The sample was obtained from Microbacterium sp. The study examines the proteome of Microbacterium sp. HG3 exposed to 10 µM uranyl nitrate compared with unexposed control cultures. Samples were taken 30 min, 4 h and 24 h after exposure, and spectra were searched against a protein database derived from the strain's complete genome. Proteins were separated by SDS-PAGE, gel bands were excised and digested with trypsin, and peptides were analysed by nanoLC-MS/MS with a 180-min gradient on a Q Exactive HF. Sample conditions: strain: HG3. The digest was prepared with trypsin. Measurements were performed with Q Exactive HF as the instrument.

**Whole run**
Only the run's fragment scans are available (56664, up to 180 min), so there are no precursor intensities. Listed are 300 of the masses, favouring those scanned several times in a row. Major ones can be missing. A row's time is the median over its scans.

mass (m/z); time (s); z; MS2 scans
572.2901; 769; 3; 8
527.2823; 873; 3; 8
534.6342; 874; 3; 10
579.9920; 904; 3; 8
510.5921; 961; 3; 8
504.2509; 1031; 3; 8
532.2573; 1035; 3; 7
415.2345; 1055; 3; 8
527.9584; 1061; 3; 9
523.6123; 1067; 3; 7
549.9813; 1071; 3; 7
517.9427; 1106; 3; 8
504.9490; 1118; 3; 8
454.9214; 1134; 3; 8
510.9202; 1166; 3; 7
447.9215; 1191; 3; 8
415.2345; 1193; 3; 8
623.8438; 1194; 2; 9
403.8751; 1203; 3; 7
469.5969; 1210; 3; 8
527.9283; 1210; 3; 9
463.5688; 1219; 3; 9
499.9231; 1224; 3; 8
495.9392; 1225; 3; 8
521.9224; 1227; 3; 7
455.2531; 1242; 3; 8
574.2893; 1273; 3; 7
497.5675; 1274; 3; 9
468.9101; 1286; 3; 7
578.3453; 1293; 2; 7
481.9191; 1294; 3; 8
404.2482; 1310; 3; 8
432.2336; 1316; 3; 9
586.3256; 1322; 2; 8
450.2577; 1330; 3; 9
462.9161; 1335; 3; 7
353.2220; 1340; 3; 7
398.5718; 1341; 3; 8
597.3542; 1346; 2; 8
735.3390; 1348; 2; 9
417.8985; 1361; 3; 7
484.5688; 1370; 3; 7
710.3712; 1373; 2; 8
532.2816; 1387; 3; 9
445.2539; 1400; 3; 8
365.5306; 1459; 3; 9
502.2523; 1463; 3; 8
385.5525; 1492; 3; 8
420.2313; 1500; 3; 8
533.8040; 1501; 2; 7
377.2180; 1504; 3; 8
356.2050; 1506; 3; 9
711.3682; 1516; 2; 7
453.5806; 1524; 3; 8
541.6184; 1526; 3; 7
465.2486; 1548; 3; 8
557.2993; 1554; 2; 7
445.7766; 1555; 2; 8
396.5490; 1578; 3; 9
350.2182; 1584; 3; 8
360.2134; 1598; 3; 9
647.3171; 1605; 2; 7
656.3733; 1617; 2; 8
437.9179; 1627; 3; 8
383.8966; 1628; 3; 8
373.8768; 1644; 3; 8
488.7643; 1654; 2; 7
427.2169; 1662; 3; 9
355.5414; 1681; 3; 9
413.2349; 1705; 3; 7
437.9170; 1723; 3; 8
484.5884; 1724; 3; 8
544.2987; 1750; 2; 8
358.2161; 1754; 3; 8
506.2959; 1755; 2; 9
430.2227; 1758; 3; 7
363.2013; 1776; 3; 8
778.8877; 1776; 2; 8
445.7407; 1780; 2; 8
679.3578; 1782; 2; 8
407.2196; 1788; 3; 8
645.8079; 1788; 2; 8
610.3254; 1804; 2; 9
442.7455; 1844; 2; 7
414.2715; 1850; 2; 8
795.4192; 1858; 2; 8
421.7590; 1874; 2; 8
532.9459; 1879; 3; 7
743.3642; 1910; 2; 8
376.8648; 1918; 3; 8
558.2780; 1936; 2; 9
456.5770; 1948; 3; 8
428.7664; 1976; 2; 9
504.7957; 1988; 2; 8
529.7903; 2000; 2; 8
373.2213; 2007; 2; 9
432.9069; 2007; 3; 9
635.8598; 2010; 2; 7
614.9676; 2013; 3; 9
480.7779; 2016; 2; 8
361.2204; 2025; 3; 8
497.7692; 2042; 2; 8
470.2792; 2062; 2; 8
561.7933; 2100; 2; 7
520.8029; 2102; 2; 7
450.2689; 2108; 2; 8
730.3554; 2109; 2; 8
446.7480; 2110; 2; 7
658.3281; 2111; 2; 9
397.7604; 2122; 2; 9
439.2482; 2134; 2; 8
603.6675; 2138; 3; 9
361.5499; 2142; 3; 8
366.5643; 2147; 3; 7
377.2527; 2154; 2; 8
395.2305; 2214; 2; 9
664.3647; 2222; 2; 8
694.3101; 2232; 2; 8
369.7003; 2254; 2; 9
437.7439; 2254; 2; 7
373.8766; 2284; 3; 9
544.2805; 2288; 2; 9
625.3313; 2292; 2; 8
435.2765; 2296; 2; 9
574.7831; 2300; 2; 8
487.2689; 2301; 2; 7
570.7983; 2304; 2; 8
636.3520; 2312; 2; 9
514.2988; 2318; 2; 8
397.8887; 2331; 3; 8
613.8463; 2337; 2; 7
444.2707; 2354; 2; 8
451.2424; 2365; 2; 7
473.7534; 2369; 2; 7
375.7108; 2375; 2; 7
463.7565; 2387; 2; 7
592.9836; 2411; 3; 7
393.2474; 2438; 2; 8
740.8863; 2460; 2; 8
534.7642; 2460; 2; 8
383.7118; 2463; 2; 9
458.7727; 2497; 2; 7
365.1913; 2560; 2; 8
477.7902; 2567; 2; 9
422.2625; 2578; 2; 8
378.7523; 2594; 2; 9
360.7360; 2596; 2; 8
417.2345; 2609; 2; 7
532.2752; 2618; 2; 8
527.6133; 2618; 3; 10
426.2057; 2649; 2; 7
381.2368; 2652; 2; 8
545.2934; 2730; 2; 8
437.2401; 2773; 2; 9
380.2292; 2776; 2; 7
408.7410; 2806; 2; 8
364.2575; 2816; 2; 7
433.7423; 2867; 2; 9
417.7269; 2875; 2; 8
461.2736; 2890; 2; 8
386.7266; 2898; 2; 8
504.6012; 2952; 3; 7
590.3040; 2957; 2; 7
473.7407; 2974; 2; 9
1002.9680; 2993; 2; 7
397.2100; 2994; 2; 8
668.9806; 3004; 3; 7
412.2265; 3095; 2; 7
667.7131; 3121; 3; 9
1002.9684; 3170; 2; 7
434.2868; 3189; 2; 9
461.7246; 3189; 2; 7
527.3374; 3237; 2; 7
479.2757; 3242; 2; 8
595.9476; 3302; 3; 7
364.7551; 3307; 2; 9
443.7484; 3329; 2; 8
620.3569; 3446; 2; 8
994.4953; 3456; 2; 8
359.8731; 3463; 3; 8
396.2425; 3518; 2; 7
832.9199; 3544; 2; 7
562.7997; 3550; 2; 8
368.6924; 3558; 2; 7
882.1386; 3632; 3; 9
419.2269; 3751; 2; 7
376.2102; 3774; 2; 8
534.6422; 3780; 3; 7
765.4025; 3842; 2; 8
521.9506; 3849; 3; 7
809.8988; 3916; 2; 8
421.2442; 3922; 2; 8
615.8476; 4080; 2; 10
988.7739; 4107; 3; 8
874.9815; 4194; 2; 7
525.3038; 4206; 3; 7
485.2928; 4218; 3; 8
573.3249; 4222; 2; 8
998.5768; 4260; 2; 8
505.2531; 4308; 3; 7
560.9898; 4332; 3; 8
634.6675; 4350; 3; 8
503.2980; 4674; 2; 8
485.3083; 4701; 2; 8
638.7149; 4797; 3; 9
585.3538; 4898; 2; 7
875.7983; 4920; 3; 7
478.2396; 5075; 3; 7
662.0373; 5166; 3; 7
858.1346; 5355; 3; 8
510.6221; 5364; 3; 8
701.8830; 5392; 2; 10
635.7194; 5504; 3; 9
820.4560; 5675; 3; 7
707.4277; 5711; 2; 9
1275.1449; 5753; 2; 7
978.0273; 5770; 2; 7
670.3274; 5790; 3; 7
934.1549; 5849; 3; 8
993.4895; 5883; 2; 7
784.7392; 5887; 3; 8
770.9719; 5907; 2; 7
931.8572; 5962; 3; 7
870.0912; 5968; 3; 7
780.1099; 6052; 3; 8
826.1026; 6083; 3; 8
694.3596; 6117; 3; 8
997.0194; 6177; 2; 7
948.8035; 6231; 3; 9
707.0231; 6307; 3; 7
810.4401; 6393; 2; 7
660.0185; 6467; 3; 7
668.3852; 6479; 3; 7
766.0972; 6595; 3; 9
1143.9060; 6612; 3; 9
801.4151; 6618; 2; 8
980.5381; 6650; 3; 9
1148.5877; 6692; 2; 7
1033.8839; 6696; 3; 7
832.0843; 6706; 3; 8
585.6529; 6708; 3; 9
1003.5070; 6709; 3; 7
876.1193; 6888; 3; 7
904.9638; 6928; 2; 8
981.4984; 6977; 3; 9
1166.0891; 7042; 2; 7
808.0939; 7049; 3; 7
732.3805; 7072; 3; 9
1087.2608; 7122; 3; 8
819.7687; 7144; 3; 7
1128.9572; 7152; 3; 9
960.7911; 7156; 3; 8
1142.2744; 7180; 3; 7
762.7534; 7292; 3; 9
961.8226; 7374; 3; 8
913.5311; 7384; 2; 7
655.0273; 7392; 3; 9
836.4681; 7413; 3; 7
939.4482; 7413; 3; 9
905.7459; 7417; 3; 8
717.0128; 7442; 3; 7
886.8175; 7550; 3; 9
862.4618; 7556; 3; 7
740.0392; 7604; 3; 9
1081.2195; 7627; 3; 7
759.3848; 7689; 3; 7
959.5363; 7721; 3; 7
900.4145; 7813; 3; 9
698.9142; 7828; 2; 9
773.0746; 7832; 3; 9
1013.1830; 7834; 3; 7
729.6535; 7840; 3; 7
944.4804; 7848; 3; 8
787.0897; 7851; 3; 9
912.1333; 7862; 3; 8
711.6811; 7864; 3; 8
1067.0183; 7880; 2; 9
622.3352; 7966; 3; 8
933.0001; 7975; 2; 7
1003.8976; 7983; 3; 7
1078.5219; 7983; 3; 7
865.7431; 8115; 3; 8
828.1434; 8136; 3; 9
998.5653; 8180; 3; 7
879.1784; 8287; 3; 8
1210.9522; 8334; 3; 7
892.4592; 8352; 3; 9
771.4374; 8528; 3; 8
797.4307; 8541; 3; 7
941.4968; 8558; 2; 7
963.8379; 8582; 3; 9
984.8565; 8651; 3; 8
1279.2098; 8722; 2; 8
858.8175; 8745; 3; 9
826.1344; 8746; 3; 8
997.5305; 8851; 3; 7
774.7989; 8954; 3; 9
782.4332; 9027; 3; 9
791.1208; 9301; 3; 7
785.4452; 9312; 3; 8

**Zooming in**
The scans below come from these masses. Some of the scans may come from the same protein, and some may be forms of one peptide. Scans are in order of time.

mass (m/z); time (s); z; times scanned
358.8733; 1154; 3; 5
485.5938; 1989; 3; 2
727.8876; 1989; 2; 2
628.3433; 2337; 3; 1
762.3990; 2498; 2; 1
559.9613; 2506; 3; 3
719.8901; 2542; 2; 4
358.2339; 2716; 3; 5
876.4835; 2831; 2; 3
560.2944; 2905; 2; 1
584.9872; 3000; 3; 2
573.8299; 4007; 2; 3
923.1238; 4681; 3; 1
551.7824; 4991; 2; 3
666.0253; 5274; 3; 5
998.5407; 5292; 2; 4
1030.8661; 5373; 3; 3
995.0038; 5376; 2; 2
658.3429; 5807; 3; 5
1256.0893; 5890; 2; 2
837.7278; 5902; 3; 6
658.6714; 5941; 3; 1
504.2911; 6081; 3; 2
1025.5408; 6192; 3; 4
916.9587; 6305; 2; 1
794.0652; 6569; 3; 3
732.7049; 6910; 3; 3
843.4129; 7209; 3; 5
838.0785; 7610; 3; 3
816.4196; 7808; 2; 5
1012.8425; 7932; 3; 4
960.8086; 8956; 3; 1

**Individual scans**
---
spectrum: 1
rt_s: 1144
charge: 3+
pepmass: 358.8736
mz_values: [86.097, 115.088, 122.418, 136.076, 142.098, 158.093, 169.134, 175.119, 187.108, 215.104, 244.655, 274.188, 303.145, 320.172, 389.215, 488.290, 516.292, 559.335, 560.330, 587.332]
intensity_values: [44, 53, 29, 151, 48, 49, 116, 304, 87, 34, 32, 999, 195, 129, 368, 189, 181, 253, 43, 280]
Top hit: YRPVAVDVR - 99%
Annotation:
136.076 imm. Y
158.093 y1-NH3
175.119 y1
187.108 internal VD-CO
215.104 internal VD
274.188 y2
303.145 b2-NH3
320.172 b2
389.215 y3
516.292 b4
559.335 a5
587.332 b5

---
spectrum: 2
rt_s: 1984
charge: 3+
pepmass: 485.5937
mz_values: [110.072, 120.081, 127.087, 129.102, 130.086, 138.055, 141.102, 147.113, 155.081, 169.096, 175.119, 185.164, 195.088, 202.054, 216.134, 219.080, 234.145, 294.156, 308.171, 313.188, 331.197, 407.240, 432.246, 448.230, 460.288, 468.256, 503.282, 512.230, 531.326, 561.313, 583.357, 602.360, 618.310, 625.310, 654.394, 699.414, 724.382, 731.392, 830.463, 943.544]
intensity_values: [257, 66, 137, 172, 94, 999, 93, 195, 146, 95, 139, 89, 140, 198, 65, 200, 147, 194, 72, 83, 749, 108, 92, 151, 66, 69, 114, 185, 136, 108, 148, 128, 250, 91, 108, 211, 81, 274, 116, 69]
Top hit: AM[Oxidation]VGHLVLDATPSK - 99%
Annotation:
110.072 imm. H
129.102 y1-H2O
130.086 y1-NH3
147.113 y1
155.081 b2-CH4SO
195.088 internal GH
216.134 y2-H2O
219.080 b2
234.145 y2
294.156 internal VGH
308.171 internal GHL
313.188 y3-H2O
331.197 y3
407.240 internal VGHL
432.246 y4
448.230 b5-CH4SO
503.282 y5
512.230 b5
561.313 b6-CH4SO
618.310 y6
625.310 b6
724.382 b7
731.392 y7
830.463 y8
943.544 y9

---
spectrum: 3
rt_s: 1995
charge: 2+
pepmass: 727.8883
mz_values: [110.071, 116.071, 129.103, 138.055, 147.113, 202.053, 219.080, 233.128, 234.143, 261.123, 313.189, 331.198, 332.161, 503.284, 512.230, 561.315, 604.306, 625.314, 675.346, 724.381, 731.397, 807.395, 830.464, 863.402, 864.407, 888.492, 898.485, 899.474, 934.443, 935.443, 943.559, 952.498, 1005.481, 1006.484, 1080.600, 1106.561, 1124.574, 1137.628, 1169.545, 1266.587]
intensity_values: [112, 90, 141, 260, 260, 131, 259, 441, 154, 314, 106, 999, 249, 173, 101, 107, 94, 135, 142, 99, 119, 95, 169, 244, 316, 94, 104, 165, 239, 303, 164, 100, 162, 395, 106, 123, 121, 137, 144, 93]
The same neutral mass as scan 2, at another charge and at about the same time. Shared peaks include that scan's b7, y1, y2, y3, y5, y7, y8 and y9.
Top hit: AM[Oxidation]VGHLVLDATPSK - 99%
Annotation:
110.071 imm. H
129.103 y1-H2O
147.113 y1
219.080 b2
234.143 y2
313.189 y3-H2O
331.198 y3
503.284 y5
512.230 b5
561.315 b6-CH4SO
625.314 b6
724.381 b7
731.397 y7
830.464 y8
888.492 b9-CH4SO
943.559 y9
952.498 b9
1080.600 y10
1106.561 b11-H2O
1124.574 b11
1137.628 y11
Likely interfering peptide: STPYAAGMAAESAAR [z=2] - y6 604.306, y7 675.346, y9 863.402, y10 934.443, y11 1005.481

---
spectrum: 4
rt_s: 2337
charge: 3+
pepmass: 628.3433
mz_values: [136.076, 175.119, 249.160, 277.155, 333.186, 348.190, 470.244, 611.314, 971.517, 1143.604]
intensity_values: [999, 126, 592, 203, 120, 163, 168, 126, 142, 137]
Top hit: LYALAAHTATSTLVHASR - 60%; else LYALAAHTASTTLVHASR - 30%
Annotation under the best match:
136.076 imm. Y
175.119 y1
249.160 a2
277.155 b2
333.186 y3
348.190 b3
470.244 y4
971.517 y9
1143.604 y11

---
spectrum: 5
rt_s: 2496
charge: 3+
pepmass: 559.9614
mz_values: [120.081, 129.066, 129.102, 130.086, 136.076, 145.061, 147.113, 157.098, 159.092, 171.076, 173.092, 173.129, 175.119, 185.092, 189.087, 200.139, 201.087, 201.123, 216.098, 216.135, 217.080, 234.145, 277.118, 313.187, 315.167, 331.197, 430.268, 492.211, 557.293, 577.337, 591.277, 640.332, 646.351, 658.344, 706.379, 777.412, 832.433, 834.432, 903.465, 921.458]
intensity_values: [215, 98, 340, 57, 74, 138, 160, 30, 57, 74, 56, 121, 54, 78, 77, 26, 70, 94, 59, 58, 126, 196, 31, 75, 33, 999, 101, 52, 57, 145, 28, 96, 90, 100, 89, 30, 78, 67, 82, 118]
Top hit: AKDLETVSGAEFVPSK - 99%
Annotation:
120.081 imm. F
129.066 internal GA
129.102 y1-H2O
130.086 y1-NH3
145.061 internal SG
147.113 y1
157.098 y3-H2O++
173.092 internal AE-CO
173.129 internal TV-CO
185.092 internal PS
200.139 b2
201.087 internal AE
201.123 internal TV
216.098 internal SGA
216.135 y2-H2O
234.145 y2
277.118 internal EF
313.187 y3-H2O
315.167 b3
331.197 y3
430.268 y4
557.293 b5
577.337 y5
640.332 b6-H2O
658.344 b6
706.379 y6
777.412 y7
834.432 y8
903.465 y9-H2O
921.458 y9

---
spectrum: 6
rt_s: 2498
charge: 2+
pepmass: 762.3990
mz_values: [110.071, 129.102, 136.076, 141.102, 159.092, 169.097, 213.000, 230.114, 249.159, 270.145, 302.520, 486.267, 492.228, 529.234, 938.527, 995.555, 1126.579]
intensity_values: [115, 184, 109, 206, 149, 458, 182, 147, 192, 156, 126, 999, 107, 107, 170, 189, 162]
Top hit: PATQMGPIIEPANGK - 90%
Annotation:
129.102 y1-H2O
141.102 a2
169.097 b2
230.114 internal TQ
270.145 b3
486.267 y5
529.234 b5
938.527 y9
995.555 y10
1126.579 y11

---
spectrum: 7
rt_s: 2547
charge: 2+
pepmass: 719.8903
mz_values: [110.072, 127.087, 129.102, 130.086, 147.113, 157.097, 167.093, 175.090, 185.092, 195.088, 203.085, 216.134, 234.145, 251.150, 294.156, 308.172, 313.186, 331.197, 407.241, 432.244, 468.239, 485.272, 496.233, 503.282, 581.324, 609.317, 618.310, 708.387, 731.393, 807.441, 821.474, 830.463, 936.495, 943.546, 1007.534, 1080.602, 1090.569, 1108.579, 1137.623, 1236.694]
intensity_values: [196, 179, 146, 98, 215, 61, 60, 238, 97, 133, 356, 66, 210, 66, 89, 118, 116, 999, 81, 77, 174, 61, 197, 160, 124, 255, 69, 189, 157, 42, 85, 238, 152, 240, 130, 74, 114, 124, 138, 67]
Compared with scan 2, the neutral mass is about 15.99 Da lighter. Shared peaks include that scan's y2, y3, y4, y5, y6, y7, y8 and y9. Moved by the same mass: scan 2's b2 to 203.085, b5 to 496.233, b6 to 609.317, b7 to 708.387.
Top hit: AMVGHLVLDATPSK - 99%
Annotation:
110.072 imm. H
129.102 y1-H2O
130.086 y1-NH3
147.113 y1
157.097 internal VG
167.093 internal GH-CO
175.090 a2
185.092 internal PS
195.088 internal GH
203.085 b2
216.134 y2-H2O
234.145 y2
251.150 internal HL
294.156 internal VGH
308.172 internal GHL
313.186 y3-H2O
331.197 y3
407.241 internal VGHL
432.244 y4
468.239 a5
485.272 y5-H2O
496.233 b5
503.282 y5
581.324 a6
609.317 b6
618.310 y6
708.387 b7
731.393 y7
821.474 b8
830.463 y8
936.495 b9
943.546 y9
1007.534 b10
1080.602 y10
1090.569 b11-H2O
1108.579 b11
1137.623 y11
1236.694 y12

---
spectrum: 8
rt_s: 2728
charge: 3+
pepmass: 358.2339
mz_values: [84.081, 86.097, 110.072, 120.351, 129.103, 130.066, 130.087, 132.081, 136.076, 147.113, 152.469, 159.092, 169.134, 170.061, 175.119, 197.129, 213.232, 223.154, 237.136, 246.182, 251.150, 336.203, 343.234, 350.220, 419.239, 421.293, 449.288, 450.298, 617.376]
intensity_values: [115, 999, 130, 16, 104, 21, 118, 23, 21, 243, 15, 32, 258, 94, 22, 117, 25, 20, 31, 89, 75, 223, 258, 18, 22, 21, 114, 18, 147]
Top hit: VVHLPAIPVK - 99%
Annotation:
84.081 imm. K-NH3
86.097 imm. L/I
110.072 imm. H
129.103 y1-H2O
130.087 y1-NH3
147.113 y1
169.134 internal PV-CO
197.129 internal PV
223.154 internal HL-CO
237.136 internal VH
246.182 y2
251.150 internal HL
336.203 b3
343.234 y3
350.220 internal VHL
419.239 internal HLPA
421.293 a4
449.288 b4
617.376 b6

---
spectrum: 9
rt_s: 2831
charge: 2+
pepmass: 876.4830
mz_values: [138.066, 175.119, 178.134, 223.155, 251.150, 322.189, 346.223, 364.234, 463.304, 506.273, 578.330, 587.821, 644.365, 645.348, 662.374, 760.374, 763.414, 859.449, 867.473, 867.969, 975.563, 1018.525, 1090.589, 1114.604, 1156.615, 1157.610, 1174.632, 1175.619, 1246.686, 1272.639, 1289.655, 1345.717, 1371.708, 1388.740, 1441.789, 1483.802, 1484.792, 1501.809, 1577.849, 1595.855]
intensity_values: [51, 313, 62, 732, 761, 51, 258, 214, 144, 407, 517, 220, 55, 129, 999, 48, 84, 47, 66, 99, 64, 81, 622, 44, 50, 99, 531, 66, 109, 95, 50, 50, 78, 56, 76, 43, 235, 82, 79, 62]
Top hit: HILVDGQLVDRPSFR - 99%
Annotation:
175.119 y1
223.155 a2
251.150 b2
322.189 y2
346.223 b3-H2O
364.234 b3
463.304 b4
506.273 y4
578.330 b5
587.821 y10++
644.365 y5-H2O
645.348 y5-NH3
662.374 y5
760.374 y6-NH3
763.414 b7
859.449 y7-NH3
867.473 prec-H2O++
867.969 prec-NH3++
975.563 b9
1090.589 b10
1156.615 y10-H2O
1157.610 y10-NH3
1174.632 y10
1246.686 b11
1272.639 y11-NH3
1289.655 y11
1371.708 y12-NH3
1388.740 y12
1483.802 y13-H2O
1484.792 y13-NH3
1501.809 y13
1577.849 b14

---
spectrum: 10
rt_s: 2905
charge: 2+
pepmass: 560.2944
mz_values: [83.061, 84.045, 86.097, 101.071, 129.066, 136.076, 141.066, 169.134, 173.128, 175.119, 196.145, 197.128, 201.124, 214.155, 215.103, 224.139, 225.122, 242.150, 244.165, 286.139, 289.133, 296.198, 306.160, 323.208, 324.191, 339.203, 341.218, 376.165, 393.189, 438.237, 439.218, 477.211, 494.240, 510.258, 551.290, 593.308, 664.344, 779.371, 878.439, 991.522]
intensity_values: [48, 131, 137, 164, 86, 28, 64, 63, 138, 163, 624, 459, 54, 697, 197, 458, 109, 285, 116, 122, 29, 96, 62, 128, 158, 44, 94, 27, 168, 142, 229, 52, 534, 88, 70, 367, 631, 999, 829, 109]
Top hit: QLVDAVTSMR - 99%
Annotation:
84.045 imm. Q-NH3
86.097 imm. L/I
101.071 a1
173.128 internal VT-CO
175.119 y1
201.124 internal VT
214.155 a2
215.103 internal VD
224.139 b2-H2O
225.122 b2-NH3
242.150 b2
286.139 internal VDA
289.133 y2-NH3
306.160 y2
323.208 b3-H2O
324.191 b3-NH3
341.218 b3
376.165 y3-NH3
393.189 y3
438.237 b4-H2O
439.218 b4-NH3
477.211 y4-NH3
494.240 y4
510.258 b5-NH3
551.290 prec-H2O++
593.308 y5
664.344 y6
779.371 y7
878.439 y8
991.522 y9

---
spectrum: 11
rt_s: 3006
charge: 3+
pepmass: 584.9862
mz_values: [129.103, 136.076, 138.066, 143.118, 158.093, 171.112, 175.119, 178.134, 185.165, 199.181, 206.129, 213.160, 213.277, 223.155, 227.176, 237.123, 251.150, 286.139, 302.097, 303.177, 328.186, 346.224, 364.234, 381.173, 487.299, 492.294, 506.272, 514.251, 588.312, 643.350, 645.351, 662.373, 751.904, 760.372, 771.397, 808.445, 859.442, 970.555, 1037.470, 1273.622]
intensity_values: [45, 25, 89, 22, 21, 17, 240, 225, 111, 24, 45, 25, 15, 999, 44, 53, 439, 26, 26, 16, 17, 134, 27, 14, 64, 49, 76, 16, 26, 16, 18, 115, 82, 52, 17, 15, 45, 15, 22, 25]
Relative to scan 9, the neutral mass is about 0.99 Da heavier. The peaks in common include scan 9's b2, b3, y1, y4 and y5. Moved by the same mass, divided by the ion's charge: scan 9's y10++ to 588.312.
Top hit: HILVDGQ[Deamidated]LVDRPSFR - 95%
Annotation:
158.093 y1-NH3
175.119 y1
185.165 internal LV-CO
199.181 internal IL-CO
213.160 internal LV
223.155 a2
227.176 internal IL
251.150 b2
302.097 internal DGQ[Deamidated]
328.186 internal LVD
346.224 b3-H2O
364.234 b3
506.272 y4
588.312 y10++
645.351 y5-NH3
662.373 y5
751.904 y13++
760.372 y6-NH3
808.445 y14++
859.442 y7-NH3
1273.622 y11-NH3

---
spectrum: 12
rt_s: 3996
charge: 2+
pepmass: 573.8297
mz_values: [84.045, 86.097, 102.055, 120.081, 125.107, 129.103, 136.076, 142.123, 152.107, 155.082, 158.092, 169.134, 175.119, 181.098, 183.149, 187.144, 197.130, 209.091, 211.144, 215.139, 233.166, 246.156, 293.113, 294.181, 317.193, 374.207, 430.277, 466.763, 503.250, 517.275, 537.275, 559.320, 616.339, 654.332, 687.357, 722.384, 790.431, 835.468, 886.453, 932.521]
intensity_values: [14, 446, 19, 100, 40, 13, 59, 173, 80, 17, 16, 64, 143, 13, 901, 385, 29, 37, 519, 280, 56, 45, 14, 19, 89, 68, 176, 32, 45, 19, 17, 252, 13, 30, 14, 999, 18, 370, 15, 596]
Top hit: LTPLYELAAR - 99%
Annotation:
84.045 imm. E-H2O
86.097 imm. L/I
102.055 imm. E
136.076 imm. Y
158.092 y1-NH3
175.119 y1
183.149 internal PL-CO
187.144 a2
197.130 b2-H2O
211.144 internal PL
215.139 b2
246.156 y2
293.113 internal YE
294.181 b3-H2O
317.193 y3
374.207 internal PLY
430.277 y4
466.763 y8++
503.250 internal PLYE
559.320 y5
722.384 y6
835.468 y7
932.521 y8

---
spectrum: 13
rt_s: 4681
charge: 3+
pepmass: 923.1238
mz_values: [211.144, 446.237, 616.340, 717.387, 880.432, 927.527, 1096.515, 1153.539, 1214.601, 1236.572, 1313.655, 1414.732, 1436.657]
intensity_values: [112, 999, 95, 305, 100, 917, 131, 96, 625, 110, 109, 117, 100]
Top hit: MLNGLHDVTDGTVTVN[Deamidated]GDPITGIPSSR - 85%; else something else - 15%
Annotation:
211.144 internal PI
446.237 y4
616.340 y6
717.387 y7
880.432 b8
927.527 y9
1096.515 b10
1153.539 b11
1214.601 y12
1236.572 b12-H2O
1313.655 y13
1414.732 y14
1436.657 b14-H2O

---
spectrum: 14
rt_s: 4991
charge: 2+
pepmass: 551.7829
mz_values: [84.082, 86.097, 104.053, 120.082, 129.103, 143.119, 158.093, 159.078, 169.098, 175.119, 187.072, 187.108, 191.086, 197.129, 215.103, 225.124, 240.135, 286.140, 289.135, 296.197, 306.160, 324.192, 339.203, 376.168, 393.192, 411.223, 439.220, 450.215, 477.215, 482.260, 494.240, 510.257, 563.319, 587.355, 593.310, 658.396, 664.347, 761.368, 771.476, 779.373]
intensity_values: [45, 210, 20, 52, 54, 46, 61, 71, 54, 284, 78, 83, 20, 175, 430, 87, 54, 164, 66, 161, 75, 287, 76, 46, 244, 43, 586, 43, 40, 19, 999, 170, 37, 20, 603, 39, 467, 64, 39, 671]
Compared with scan 10, the neutral mass is about 17.02 Da lighter. The peaks in common include scan 10's y1, y2, y3, y4, y5, y6 and y7. Shifted by that mass: that scan's b2 to 225.124, b3 to 324.192.
Top hit: [Gln->pyro-Glu]-QLVDAVTSMR - 99%
Annotation:
86.097 imm. L/I
104.053 imm. M
158.093 y1-NH3
159.078 internal DA-CO
175.119 y1
187.072 internal DA
187.108 internal VD-CO
197.129 a2
215.103 internal VD
225.124 b2
286.140 internal VDA
289.135 y2-NH3
296.197 a3
306.160 y2
324.192 b3
376.168 y3-NH3
393.192 y3
411.223 a4
439.220 b4
477.215 y4-NH3
482.260 a5
494.240 y4
510.257 b5
593.310 y5
664.347 y6
761.368 y7-H2O
779.373 y7

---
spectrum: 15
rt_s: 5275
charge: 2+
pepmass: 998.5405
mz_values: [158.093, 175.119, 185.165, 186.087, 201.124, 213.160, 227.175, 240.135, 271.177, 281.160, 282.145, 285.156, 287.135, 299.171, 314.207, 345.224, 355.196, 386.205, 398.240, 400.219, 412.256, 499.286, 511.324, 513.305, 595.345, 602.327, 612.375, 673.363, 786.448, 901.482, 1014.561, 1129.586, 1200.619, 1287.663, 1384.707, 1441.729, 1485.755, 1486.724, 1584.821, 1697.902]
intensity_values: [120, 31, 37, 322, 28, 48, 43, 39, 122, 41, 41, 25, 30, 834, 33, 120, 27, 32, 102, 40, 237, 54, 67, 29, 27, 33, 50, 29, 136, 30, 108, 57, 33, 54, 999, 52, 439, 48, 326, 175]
Top hit: NAIIVTPSADLDLAAADVAR - 99%
Annotation:
158.093 a2
175.119 y1
185.165 internal IV-CO
186.087 b2
201.124 internal VT
213.160 internal IV
227.175 internal II
271.177 a3
281.160 b3-H2O
282.145 b3-NH3
299.171 b3
314.207 internal IVT
345.224 y3
412.256 b4
511.324 b5
595.345 b6-NH3
602.327 y6
612.375 b6
673.363 y7
786.448 y8
901.482 y9
1014.561 y10
1129.586 y11
1200.619 y12
1287.663 y13
1384.707 y14
1485.755 y15
1584.821 y16
1697.902 y17

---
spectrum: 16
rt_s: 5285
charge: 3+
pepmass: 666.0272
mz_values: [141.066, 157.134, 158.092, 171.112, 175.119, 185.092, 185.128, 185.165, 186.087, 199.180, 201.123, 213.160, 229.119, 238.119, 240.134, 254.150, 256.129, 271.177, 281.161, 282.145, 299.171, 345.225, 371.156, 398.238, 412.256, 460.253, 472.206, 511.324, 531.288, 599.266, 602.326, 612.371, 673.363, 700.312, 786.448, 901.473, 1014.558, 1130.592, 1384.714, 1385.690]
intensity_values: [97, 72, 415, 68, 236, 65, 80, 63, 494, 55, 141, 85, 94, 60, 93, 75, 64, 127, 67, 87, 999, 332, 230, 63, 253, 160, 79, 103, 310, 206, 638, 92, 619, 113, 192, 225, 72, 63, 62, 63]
Same neutral mass as scan 15, in a different charge state and at about the same time. Shared peaks include scan 15's y1, y3, y6, y7, y8, y9, y10 and y14.
Top hit: NAIIVTPSADLDLAAADVAR - 99%
Annotation:
157.134 internal AI-CO
158.092 a2
171.112 internal VA
175.119 y1
185.092 internal PS
185.128 internal AI
185.165 internal IV-CO
186.087 b2
201.123 internal VT
213.160 internal IV
229.119 internal DL
238.119 internal PSA-H2O
256.129 internal PSA
271.177 a3
281.161 b3-H2O
282.145 b3-NH3
299.171 b3
345.225 y3
371.156 internal PSAD
412.256 b4
460.253 y4
511.324 b5
531.288 y5
599.266 internal PSADLD
602.326 y6
612.371 b6
673.363 y7
786.448 y8
901.473 y9
1014.558 y10
1384.714 y14

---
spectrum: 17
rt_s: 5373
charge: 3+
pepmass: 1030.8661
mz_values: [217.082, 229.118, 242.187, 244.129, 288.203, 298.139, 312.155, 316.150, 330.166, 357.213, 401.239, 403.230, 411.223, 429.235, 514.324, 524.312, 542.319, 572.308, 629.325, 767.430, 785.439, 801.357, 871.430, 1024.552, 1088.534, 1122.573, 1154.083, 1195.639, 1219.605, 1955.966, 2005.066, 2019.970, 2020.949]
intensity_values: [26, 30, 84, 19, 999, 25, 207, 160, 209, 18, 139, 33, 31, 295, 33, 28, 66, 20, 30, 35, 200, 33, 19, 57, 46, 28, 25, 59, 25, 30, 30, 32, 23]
Top hit: LSEVLKDPNGLAFTVGFVDGVM[Oxidation]RPEDLR - 90%
Annotation:
217.082 internal SE
229.118 internal EV
242.187 internal LK
244.129 internal KD
288.203 y2
298.139 internal SEV-H2O
312.155 b3-H2O
316.150 internal SEV
330.166 b3
357.213 internal LKD
401.239 a4
403.230 y3
411.223 b4-H2O
429.235 b4
514.324 a5
524.312 b5-H2O
542.319 b5
629.325 y5
767.430 b7-H2O
785.439 b7
1024.552 y9-CH4SO

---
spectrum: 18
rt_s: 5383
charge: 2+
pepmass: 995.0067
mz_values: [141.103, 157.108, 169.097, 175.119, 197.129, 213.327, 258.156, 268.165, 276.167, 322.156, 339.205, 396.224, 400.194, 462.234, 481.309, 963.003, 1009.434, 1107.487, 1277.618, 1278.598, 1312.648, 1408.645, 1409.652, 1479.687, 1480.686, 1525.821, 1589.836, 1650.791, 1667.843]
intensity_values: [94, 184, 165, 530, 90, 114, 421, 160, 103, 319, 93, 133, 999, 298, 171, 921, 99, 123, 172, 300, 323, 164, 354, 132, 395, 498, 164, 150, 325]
Top hit: RQDGLTGENLVELLEM[Oxidation]R - 90%
Annotation:
157.108 y1-H2O
175.119 y1
258.156 y2-CH4SO
322.156 y2
400.194 b3
963.003 prec-CH4SO++
1312.648 b12
1525.821 y14-CH4SO
1589.836 y14
1667.843 b15

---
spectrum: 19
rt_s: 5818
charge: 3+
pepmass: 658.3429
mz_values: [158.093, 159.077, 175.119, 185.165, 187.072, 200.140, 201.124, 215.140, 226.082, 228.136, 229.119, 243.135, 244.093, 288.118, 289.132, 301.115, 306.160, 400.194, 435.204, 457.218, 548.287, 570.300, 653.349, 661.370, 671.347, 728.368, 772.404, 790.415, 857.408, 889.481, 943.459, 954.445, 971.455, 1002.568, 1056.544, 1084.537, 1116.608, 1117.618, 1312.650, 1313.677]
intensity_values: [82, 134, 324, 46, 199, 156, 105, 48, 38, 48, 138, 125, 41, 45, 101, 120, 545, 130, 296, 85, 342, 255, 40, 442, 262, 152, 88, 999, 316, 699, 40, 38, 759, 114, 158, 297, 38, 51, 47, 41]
Compared with scan 18, the neutral mass is about 15.99 Da lighter. Recurring here: that scan's b3, b12 and y1. Moved by the same mass: scan 18's y2 to 306.160.
Top hit: RQDGLTGENLVELLEMR - 99%
Annotation:
158.093 y1-NH3
159.077 internal TG
175.119 y1
187.072 internal GE
200.140 internal NL-CO
201.124 internal VE-CO
215.140 internal LT
228.136 internal NL
229.119 internal VE
243.135 internal EL
244.093 internal QD
288.118 internal TGE
289.132 y2-NH3
301.115 internal QDG
306.160 y2
400.194 b3
435.204 y3
457.218 b4
548.287 y4
570.300 b5
661.370 y5
671.347 b6
728.368 b7
772.404 y6-H2O
790.415 y6
857.408 b8
889.481 y7
943.459 a9
971.455 b9
1002.568 y8
1056.544 a10
1084.537 b10
1116.608 y9
1117.618 y9 iso1
1312.650 b12

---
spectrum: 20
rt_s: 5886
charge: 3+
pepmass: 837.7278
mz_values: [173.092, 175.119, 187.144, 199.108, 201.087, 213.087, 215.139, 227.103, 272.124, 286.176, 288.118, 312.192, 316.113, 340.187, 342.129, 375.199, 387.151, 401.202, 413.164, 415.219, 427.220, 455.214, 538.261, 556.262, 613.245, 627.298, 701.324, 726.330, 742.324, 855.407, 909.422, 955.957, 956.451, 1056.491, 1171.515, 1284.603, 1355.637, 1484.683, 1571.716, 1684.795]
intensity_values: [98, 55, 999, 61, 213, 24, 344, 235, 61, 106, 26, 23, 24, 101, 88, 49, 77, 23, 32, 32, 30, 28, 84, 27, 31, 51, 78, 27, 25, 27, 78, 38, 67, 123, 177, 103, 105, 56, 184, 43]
Top hit: TIAEADPEISEAIDFAHYYAER - 99%
Annotation:
173.092 internal AE-CO
175.119 y1
187.144 a2
199.108 internal PE-CO
201.087 internal AE
213.087 internal DP
215.139 b2
227.103 internal PE
272.124 internal AEA
286.176 b3
288.118 internal SEA
316.113 internal EAD
340.187 internal PEI
342.129 internal DPE
375.199 y3
387.151 internal AEAD
401.202 internal ISEA
413.164 internal EADP
415.219 b4
427.220 internal PEIS
455.214 y7++
538.261 y4
556.262 internal PEISE
627.298 internal PEISEA
701.324 y5
909.422 y7
955.957 y16++
956.451 y16++ iso1
1056.491 y8
1171.515 y9
1284.603 y10
1355.637 y11
1484.683 y12
1571.716 y13
1684.795 y14

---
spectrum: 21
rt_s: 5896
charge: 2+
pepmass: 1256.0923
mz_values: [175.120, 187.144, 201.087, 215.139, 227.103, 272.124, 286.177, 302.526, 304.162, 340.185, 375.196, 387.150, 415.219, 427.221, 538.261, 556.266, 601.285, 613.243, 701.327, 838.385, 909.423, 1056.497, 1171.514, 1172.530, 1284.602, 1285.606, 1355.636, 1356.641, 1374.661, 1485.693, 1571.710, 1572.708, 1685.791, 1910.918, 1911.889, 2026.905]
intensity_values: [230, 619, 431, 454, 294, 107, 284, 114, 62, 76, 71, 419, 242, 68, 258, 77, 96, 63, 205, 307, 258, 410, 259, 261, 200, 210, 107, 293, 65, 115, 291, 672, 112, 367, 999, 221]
The same neutral mass as scan 20, in a different charge state and at about the same time. Shared peaks include that scan's y4, y5, y7, y8, y9, y10, y11 and y13.
Top hit: TIAEADPEISEAIDFAHYYAER - 99%
Annotation:
175.120 y1
187.144 a2
201.087 internal AE
215.139 b2
227.103 internal PE
272.124 internal AEA
286.177 b3
304.162 y2
340.185 internal PEI
375.196 y3
387.150 internal AEAD
415.219 b4
427.221 internal PEIS
538.261 y4
556.266 internal PEISE
601.285 b6
701.327 y5
838.385 y6
909.423 y7
1056.497 y8
1171.514 y9
1284.602 y10
1285.606 y10 iso1
1355.636 y11
1571.710 y13

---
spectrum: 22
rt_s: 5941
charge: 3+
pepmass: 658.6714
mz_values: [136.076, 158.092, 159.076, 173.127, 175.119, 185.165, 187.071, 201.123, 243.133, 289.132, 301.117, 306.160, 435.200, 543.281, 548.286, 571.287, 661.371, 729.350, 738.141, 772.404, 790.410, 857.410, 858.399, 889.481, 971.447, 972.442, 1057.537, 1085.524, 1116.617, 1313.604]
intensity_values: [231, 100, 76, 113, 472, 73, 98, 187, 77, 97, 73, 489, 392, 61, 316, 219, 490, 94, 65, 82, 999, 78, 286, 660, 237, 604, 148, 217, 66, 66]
Against scan 19, this peptide measures about 0.99 Da heavier. Recurring here: scan 19's y1, y2, y3, y4, y5, y6, y7 and y9. Shifted by that mass: that scan's b5 to 571.287, b7 to 729.350, b8 to 858.399, b9 to 972.442, b10 to 1085.524.
Top hit: RQ[Deamidated]DGLTGENLVELLEMR - 90%
Annotation:
158.092 y1-NH3
159.076 internal TG
175.119 y1
187.071 internal GE
243.133 internal EL
289.132 y2-NH3
301.117 internal GEN
306.160 y2
435.200 y3
548.286 y4
571.287 b5
661.371 y5
729.350 b7
772.404 y6-H2O
790.410 y6
858.399 b8
889.481 y7
972.442 b9
1085.524 b10
1116.617 y9

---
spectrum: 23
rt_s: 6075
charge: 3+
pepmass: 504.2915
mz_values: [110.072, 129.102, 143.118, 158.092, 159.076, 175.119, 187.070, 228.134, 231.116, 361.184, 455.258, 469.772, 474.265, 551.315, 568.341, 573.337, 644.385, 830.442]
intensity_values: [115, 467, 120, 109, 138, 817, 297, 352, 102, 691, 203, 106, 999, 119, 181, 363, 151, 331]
Top hit: LNLNLLGEAVLGER - 99%
Annotation:
158.092 y1-NH3
159.076 internal GE-CO
175.119 y1
187.070 internal GE
228.134 b2
361.184 y3
455.258 b4
474.265 y4
551.315 b5-NH3
568.341 b5
573.337 y5
644.385 y6
830.442 y8

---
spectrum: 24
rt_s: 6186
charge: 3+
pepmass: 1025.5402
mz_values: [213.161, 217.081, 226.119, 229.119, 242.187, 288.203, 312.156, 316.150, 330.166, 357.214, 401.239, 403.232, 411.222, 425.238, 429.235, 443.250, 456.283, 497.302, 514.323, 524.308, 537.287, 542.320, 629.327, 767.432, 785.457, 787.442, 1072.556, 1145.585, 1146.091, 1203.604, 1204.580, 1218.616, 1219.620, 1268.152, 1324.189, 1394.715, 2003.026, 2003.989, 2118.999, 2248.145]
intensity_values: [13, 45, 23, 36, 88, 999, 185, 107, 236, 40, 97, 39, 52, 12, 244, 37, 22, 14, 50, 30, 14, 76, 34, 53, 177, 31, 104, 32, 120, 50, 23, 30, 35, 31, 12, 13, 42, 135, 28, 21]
Compared with scan 17, this peptide measures about 15.98 Da lighter. Recurring here: that scan's b3, b4, b5, y2, y3 and y5.
Top hit: LSEVLKDPNGLAFTVGFVDGVMRPEDLR - 90%
Annotation:
213.161 internal VL
217.081 internal SE
229.119 internal EV
242.187 internal LK
288.203 y2
312.156 b3-H2O
316.150 internal SEV
330.166 b3
357.214 internal LKD
401.239 a4
403.232 y3
411.222 b4-H2O
429.235 b4
456.283 internal VLKD
514.323 a5
524.308 b5-H2O
542.320 b5
629.327 y5
767.432 b7-H2O
1072.556 y9
1145.585 b22++

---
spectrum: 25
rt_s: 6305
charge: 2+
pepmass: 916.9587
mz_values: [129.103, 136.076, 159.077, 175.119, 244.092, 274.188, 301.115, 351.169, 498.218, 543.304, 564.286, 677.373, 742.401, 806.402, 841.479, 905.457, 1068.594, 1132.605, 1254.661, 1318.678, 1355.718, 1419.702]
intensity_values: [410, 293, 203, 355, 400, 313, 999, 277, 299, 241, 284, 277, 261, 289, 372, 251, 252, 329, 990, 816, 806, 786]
Top hit: QDGLTGENLVELLEM[Oxidation]R - 99%
Annotation:
159.077 internal TG
175.119 y1
244.092 b2
301.115 b3
498.218 b5-NH3
564.286 y4
677.373 y5
806.402 y6
841.479 y7-CH4SO
1132.605 y9
1318.678 y11
1355.718 y12-CH4SO
1419.702 y12

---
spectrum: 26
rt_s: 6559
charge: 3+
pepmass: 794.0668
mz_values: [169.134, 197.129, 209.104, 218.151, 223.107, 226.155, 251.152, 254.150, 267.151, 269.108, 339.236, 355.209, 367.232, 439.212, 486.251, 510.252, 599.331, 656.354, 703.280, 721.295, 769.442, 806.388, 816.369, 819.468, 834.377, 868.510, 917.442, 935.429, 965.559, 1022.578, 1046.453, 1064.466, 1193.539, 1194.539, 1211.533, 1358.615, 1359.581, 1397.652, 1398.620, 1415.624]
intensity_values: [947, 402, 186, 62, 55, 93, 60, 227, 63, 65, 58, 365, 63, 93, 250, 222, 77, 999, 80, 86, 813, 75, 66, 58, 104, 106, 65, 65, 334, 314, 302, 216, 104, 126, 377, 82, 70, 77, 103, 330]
Top hit: EGSYFHLTEFFGPVLGIMHAK - 99%
Annotation:
169.134 internal PV-CO
197.129 internal PV
209.104 internal HA
218.151 y2
251.152 internal HL
254.150 internal GPV
269.108 internal MH
355.209 y3
367.232 internal GPVL
439.212 internal GIMH
486.251 y4
599.331 y5
656.354 y6
703.280 b6-H2O
721.295 b6
769.442 y7
806.388 b14++
816.369 b7-H2O
834.377 b7
868.510 y8
935.429 b8
965.559 y9
1022.578 y10
1046.453 b9-H2O
1064.466 b9
1193.539 b10-H2O
1194.539 b10-H2O iso1
1211.533 b10
1358.615 b11
1415.624 b12

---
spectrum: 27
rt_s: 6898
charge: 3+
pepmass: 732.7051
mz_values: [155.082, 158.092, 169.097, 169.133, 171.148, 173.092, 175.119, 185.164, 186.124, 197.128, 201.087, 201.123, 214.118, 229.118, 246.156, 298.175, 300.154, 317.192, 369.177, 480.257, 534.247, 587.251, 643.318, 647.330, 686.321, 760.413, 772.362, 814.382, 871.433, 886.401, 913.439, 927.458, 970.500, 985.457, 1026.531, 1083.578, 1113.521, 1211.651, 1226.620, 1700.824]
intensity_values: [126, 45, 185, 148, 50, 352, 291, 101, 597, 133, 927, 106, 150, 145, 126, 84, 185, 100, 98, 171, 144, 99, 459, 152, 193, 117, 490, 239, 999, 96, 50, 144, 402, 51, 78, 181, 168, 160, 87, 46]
Top hit: AEVPVTC[Carbamidomethyl]EVQLVVEYYAAR - 99%
Annotation:
158.092 y1-NH3
169.133 internal VP-CO
173.092 a2
175.119 y1
197.128 internal VP
201.087 b2
201.123 internal VT
229.118 internal EV
246.156 y2
298.175 internal PVT
300.154 b3
317.192 y3
480.257 y4
587.251 internal PVTC[Carbamidomethyl]E
643.318 y5
686.321 internal PVTC[Carbamidomethyl]EV
772.362 y6
871.433 y7
886.401 b8
970.500 y8
985.457 b9
1083.578 y9
1113.521 b10
1211.651 y10
1226.620 b11
1700.824 y14

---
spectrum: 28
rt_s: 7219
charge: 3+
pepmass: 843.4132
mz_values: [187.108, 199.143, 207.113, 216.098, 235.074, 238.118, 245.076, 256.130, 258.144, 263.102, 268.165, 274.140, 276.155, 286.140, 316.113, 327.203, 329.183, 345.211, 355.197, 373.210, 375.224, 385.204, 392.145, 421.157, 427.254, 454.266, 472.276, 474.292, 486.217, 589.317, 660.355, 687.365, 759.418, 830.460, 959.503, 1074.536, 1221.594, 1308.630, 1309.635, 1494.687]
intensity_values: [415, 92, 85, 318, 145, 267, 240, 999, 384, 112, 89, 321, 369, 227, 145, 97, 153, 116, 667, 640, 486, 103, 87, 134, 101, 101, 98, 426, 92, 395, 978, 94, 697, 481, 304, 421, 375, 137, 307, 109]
Top hit: VSSVVSQLSM[Oxidation]WSFDEAVADVVEK - 99%
Annotation:
187.108 b2
199.143 internal VV
216.098 internal SQ
235.074 internal SM[Oxidation]
245.076 internal DE
256.130 b3-H2O
258.144 y2-H2O
263.102 internal FD
274.140 b3
276.155 y2
286.140 internal VAD
316.113 internal DEA
329.183 internal SQL
345.211 a4
355.197 b4-H2O
373.210 b4
375.224 y3
385.204 internal VADV
392.145 internal FDE
454.266 b5-H2O
472.276 b5
474.292 y4
589.317 y5
660.355 y6
687.365 b7
759.418 y7
830.460 y8
959.503 y9
1074.536 y10
1221.594 y11
1308.630 y12

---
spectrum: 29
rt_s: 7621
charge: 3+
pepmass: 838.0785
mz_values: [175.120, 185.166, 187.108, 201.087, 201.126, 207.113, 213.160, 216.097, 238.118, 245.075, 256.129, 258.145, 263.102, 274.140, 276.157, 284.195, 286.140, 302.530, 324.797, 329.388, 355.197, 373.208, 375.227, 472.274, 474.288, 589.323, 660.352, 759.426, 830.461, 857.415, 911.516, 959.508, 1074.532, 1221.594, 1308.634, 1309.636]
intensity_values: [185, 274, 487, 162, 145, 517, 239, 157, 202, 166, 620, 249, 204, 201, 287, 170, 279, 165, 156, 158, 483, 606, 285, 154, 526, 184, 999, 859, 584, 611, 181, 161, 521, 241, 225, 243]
Compared with scan 28, the neutral mass is about 16.00 Da lighter. Recurring here: scan 28's y5, y6, y7, y8, y9, y10, y11 and y12.
Top hit: VSSVVSQLSMWSFDEAVADVVEK - 99%
Annotation:
187.108 b2
201.087 internal EA
216.097 internal SQ
245.075 internal DE
256.129 b3-H2O
258.145 y2-H2O
263.102 internal FD
274.140 b3
276.157 y2
286.140 internal VAD
355.197 b4-H2O
373.208 b4
375.227 y3
472.274 b5
474.288 y4
589.323 y5
660.352 y6
759.426 y7
830.461 y8
959.508 y9
1074.532 y10
1221.594 y11
1308.634 y12
1309.636 y12 iso1

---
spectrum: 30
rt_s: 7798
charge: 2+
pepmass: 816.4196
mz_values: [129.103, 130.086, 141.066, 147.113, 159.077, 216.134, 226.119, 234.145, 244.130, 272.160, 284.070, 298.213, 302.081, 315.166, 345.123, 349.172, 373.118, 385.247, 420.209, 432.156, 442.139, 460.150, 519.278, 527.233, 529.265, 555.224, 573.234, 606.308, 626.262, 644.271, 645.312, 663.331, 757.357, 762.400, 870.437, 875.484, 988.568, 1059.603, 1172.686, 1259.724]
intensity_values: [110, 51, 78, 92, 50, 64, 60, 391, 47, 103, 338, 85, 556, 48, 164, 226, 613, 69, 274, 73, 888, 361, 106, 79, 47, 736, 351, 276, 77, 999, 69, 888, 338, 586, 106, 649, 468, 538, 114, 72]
Top hit: C[Pyro-carbamidomethyl]SAASLAILVGSVADSK - 70%; else something else - 30%
Annotation:
129.103 y1-H2O
130.086 y1-NH3
141.066 internal SA-H2O
147.113 y1
159.077 internal SA
216.134 y2-H2O
226.119 internal VGS-H2O
234.145 y2
244.130 internal VGS
272.160 internal ASL
284.070 b3-H2O
298.213 internal LAI
302.081 b3
315.166 internal GSVA
345.123 a4
349.172 y3
373.118 b4
385.247 internal SLAI
420.209 y4
432.156 a5
442.139 b5-H2O
460.150 b5
519.278 y5
555.224 b6-H2O
573.234 b6
606.308 y6
626.262 b7-H2O
644.271 b7
663.331 y7
757.357 b8
762.400 y8
870.437 b9
875.484 y9
988.568 y10
1059.603 y11
1172.686 y12
1259.724 y13

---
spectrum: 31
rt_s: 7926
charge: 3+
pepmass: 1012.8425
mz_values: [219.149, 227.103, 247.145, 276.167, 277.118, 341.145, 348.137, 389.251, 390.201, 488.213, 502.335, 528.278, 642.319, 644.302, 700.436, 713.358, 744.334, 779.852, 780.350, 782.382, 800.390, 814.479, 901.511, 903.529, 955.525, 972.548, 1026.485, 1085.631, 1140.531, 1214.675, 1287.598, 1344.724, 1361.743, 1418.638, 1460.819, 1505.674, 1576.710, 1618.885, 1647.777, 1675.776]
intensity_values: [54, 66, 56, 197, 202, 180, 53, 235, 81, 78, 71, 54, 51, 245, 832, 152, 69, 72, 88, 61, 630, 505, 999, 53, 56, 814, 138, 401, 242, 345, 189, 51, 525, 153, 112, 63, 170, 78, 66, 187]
Top hit: RLEENASPENFMSAVFELASNPTLLTR - 99%
Annotation:
219.149 internal VF-CO
227.103 internal PE
247.145 internal VF
276.167 y2
277.118 internal FE
341.145 internal PEN
389.251 y3
390.201 internal FEL
488.213 internal PENF
502.335 y4
528.278 b4
642.319 b5
644.302 b11++
700.436 y6
713.358 b6
744.334 b13-H2O++
779.852 b14-H2O++
780.350 b14-NH3++
782.382 b7-H2O
800.390 b7
814.479 y7
901.511 y8
955.525 y9-NH3
972.548 y9
1026.485 b9
1085.631 y10
1140.531 b10
1214.675 y11
1287.598 b11
1344.724 y12-NH3
1361.743 y12
1418.638 b12
1460.819 y13
1505.674 b13
1576.710 b14
1618.885 y15
1647.777 a15
1675.776 b15

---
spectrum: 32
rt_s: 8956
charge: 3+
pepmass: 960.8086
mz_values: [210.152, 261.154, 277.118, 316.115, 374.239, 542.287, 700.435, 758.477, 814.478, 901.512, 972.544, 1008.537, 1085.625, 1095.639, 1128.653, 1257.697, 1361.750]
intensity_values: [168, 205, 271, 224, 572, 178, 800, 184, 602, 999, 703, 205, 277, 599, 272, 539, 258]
Relative to scan 31, this peptide measures about 156.10 Da lighter. Shared peaks include scan 31's y6, y7, y8, y9, y10 and y12.
Top hit: LEENASPENFMSAVFELASNPTLLTR - 60%; else something else - 40%
Annotation:
277.118 internal FE
700.435 y6
814.478 y7
901.512 y8
972.544 y9
1085.625 y10
1361.750 y12
Likely interfering peptide: VIQDGKELVIIAEDVEGEALATLVLNK [z=3] - y2 261.154, y3 374.239, y7 758.477, b10 1095.639, y12 1257.697

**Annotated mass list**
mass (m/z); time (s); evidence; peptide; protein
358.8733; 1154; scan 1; YRPVAVDVR; L-glutamate gamma-semialdehyde dehydrogenase (A0A4Y4BAM9)
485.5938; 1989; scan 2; AM[Oxidation]VGHLVLDATPSK; L-glutamate gamma-semialdehyde dehydrogenase (A0A4Y4BAM9)
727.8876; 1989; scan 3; AM[Oxidation]VGHLVLDATPSK; L-glutamate gamma-semialdehyde dehydrogenase (A0A4Y4BAM9)
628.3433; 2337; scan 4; LYALAAHTATSTLVHASR (uncertain); -
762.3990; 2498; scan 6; PATQMGPIIEPANGK; L-glutamate gamma-semialdehyde dehydrogenase (A0A4Y4BAM9)
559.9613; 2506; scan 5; AKDLETVSGAEFVPSK; L-glutamate gamma-semialdehyde dehydrogenase (A0A4Y4BAM9)
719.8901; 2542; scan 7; AMVGHLVLDATPSK; L-glutamate gamma-semialdehyde dehydrogenase (A0A4Y4BAM9)
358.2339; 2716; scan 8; VVHLPAIPVK; -
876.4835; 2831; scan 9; HILVDGQLVDRPSFR; rpsD
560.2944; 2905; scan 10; QLVDAVTSMR; L-glutamate gamma-semialdehyde dehydrogenase (A0A4Y4BAM9)
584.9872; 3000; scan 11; HILVDGQ[Deamidated]LVDRPSFR; rpsD
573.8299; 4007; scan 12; LTPLYELAAR; L-glutamate gamma-semialdehyde dehydrogenase (A0A4Y4BAM9)
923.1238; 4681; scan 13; MLNGLHDVTDGTVTVN[Deamidated]GDPITGIPSSR; -
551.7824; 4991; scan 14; [Gln->pyro-Glu]-QLVDAVTSMR; L-glutamate gamma-semialdehyde dehydrogenase (A0A4Y4BAM9)
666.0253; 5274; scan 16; NAIIVTPSADLDLAAADVAR; L-glutamate gamma-semialdehyde dehydrogenase (A0A4Y4BAM9)
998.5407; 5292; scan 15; NAIIVTPSADLDLAAADVAR; L-glutamate gamma-semialdehyde dehydrogenase (A0A4Y4BAM9)
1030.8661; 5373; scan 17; LSEVLKDPNGLAFTVGFVDGVM[Oxidation]RPEDLR; L-glutamate gamma-semialdehyde dehydrogenase (A0A4Y4BAM9)
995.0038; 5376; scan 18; RQDGLTGENLVELLEM[Oxidation]R; rpsD
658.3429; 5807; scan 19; RQDGLTGENLVELLEMR; rpsD
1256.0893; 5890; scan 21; TIAEADPEISEAIDFAHYYAER; L-glutamate gamma-semialdehyde dehydrogenase (A0A4Y4BAM9)
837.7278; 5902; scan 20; TIAEADPEISEAIDFAHYYAER; L-glutamate gamma-semialdehyde dehydrogenase (A0A4Y4BAM9)
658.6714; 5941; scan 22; RQ[Deamidated]DGLTGENLVELLEMR; rpsD
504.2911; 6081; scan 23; LNLNLLGEAVLGER; L-glutamate gamma-semialdehyde dehydrogenase (A0A4Y4BAM9)
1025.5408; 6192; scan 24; LSEVLKDPNGLAFTVGFVDGVMRPEDLR; L-glutamate gamma-semialdehyde dehydrogenase (A0A4Y4BAM9)
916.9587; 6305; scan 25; QDGLTGENLVELLEM[Oxidation]R; rpsD
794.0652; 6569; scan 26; EGSYFHLTEFFGPVLGIMHAK; L-glutamate gamma-semialdehyde dehydrogenase (A0A4Y4BAM9)
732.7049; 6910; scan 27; AEVPVTC[Carbamidomethyl]EVQLVVEYYAAR; rpsD
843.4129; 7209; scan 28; VSSVVSQLSM[Oxidation]WSFDEAVADVVEK; L-glutamate gamma-semialdehyde dehydrogenase (A0A4Y4BAM9)
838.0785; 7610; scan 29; VSSVVSQLSMWSFDEAVADVVEK; L-glutamate gamma-semialdehyde dehydrogenase (A0A4Y4BAM9)
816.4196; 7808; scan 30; C[Pyro-carbamidomethyl]SAASLAILVGSVADSK (uncertain); L-glutamate gamma-semialdehyde dehydrogenase (A0A4Y4BAM9), if the peptide is right
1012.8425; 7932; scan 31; RLEENASPENFMSAVFELASNPTLLTR; L-glutamate gamma-semialdehyde dehydrogenase (A0A4Y4BAM9)
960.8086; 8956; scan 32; LEENASPENFMSAVFELASNPTLLTR (uncertain); L-glutamate gamma-semialdehyde dehydrogenase (A0A4Y4BAM9), if the peptide is right

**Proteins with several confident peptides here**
- Scans 1, 2, 3, 5, 6, 7, 10, 12, 14, 15, 16, 17, 20, 21, 23, 24, 26, 28, 29 and 31: 13 peptides of L-glutamate gamma-semialdehyde dehydrogenase (MLI01_22490, A0A4Y4BAM9, Microbacterium maritypicum). These scans cover residues 38-65, 114-127, 142-155, 180-212, 418-444, 581-618, 728-747, 778-787, 794-808, 846-866 and 1018-1026 of its 1156 residues. Scans 30 and 32 may belong here too.
- Scans 9, 11, 18, 19, 22, 25 and 27: 4 peptides of 30S ribosomal protein S4 (rpsD, A0ACD4BAF8, Microbacterium maritypicum). These scans cover residues 80-96, 121-135 and 191-209 of its 209 residues.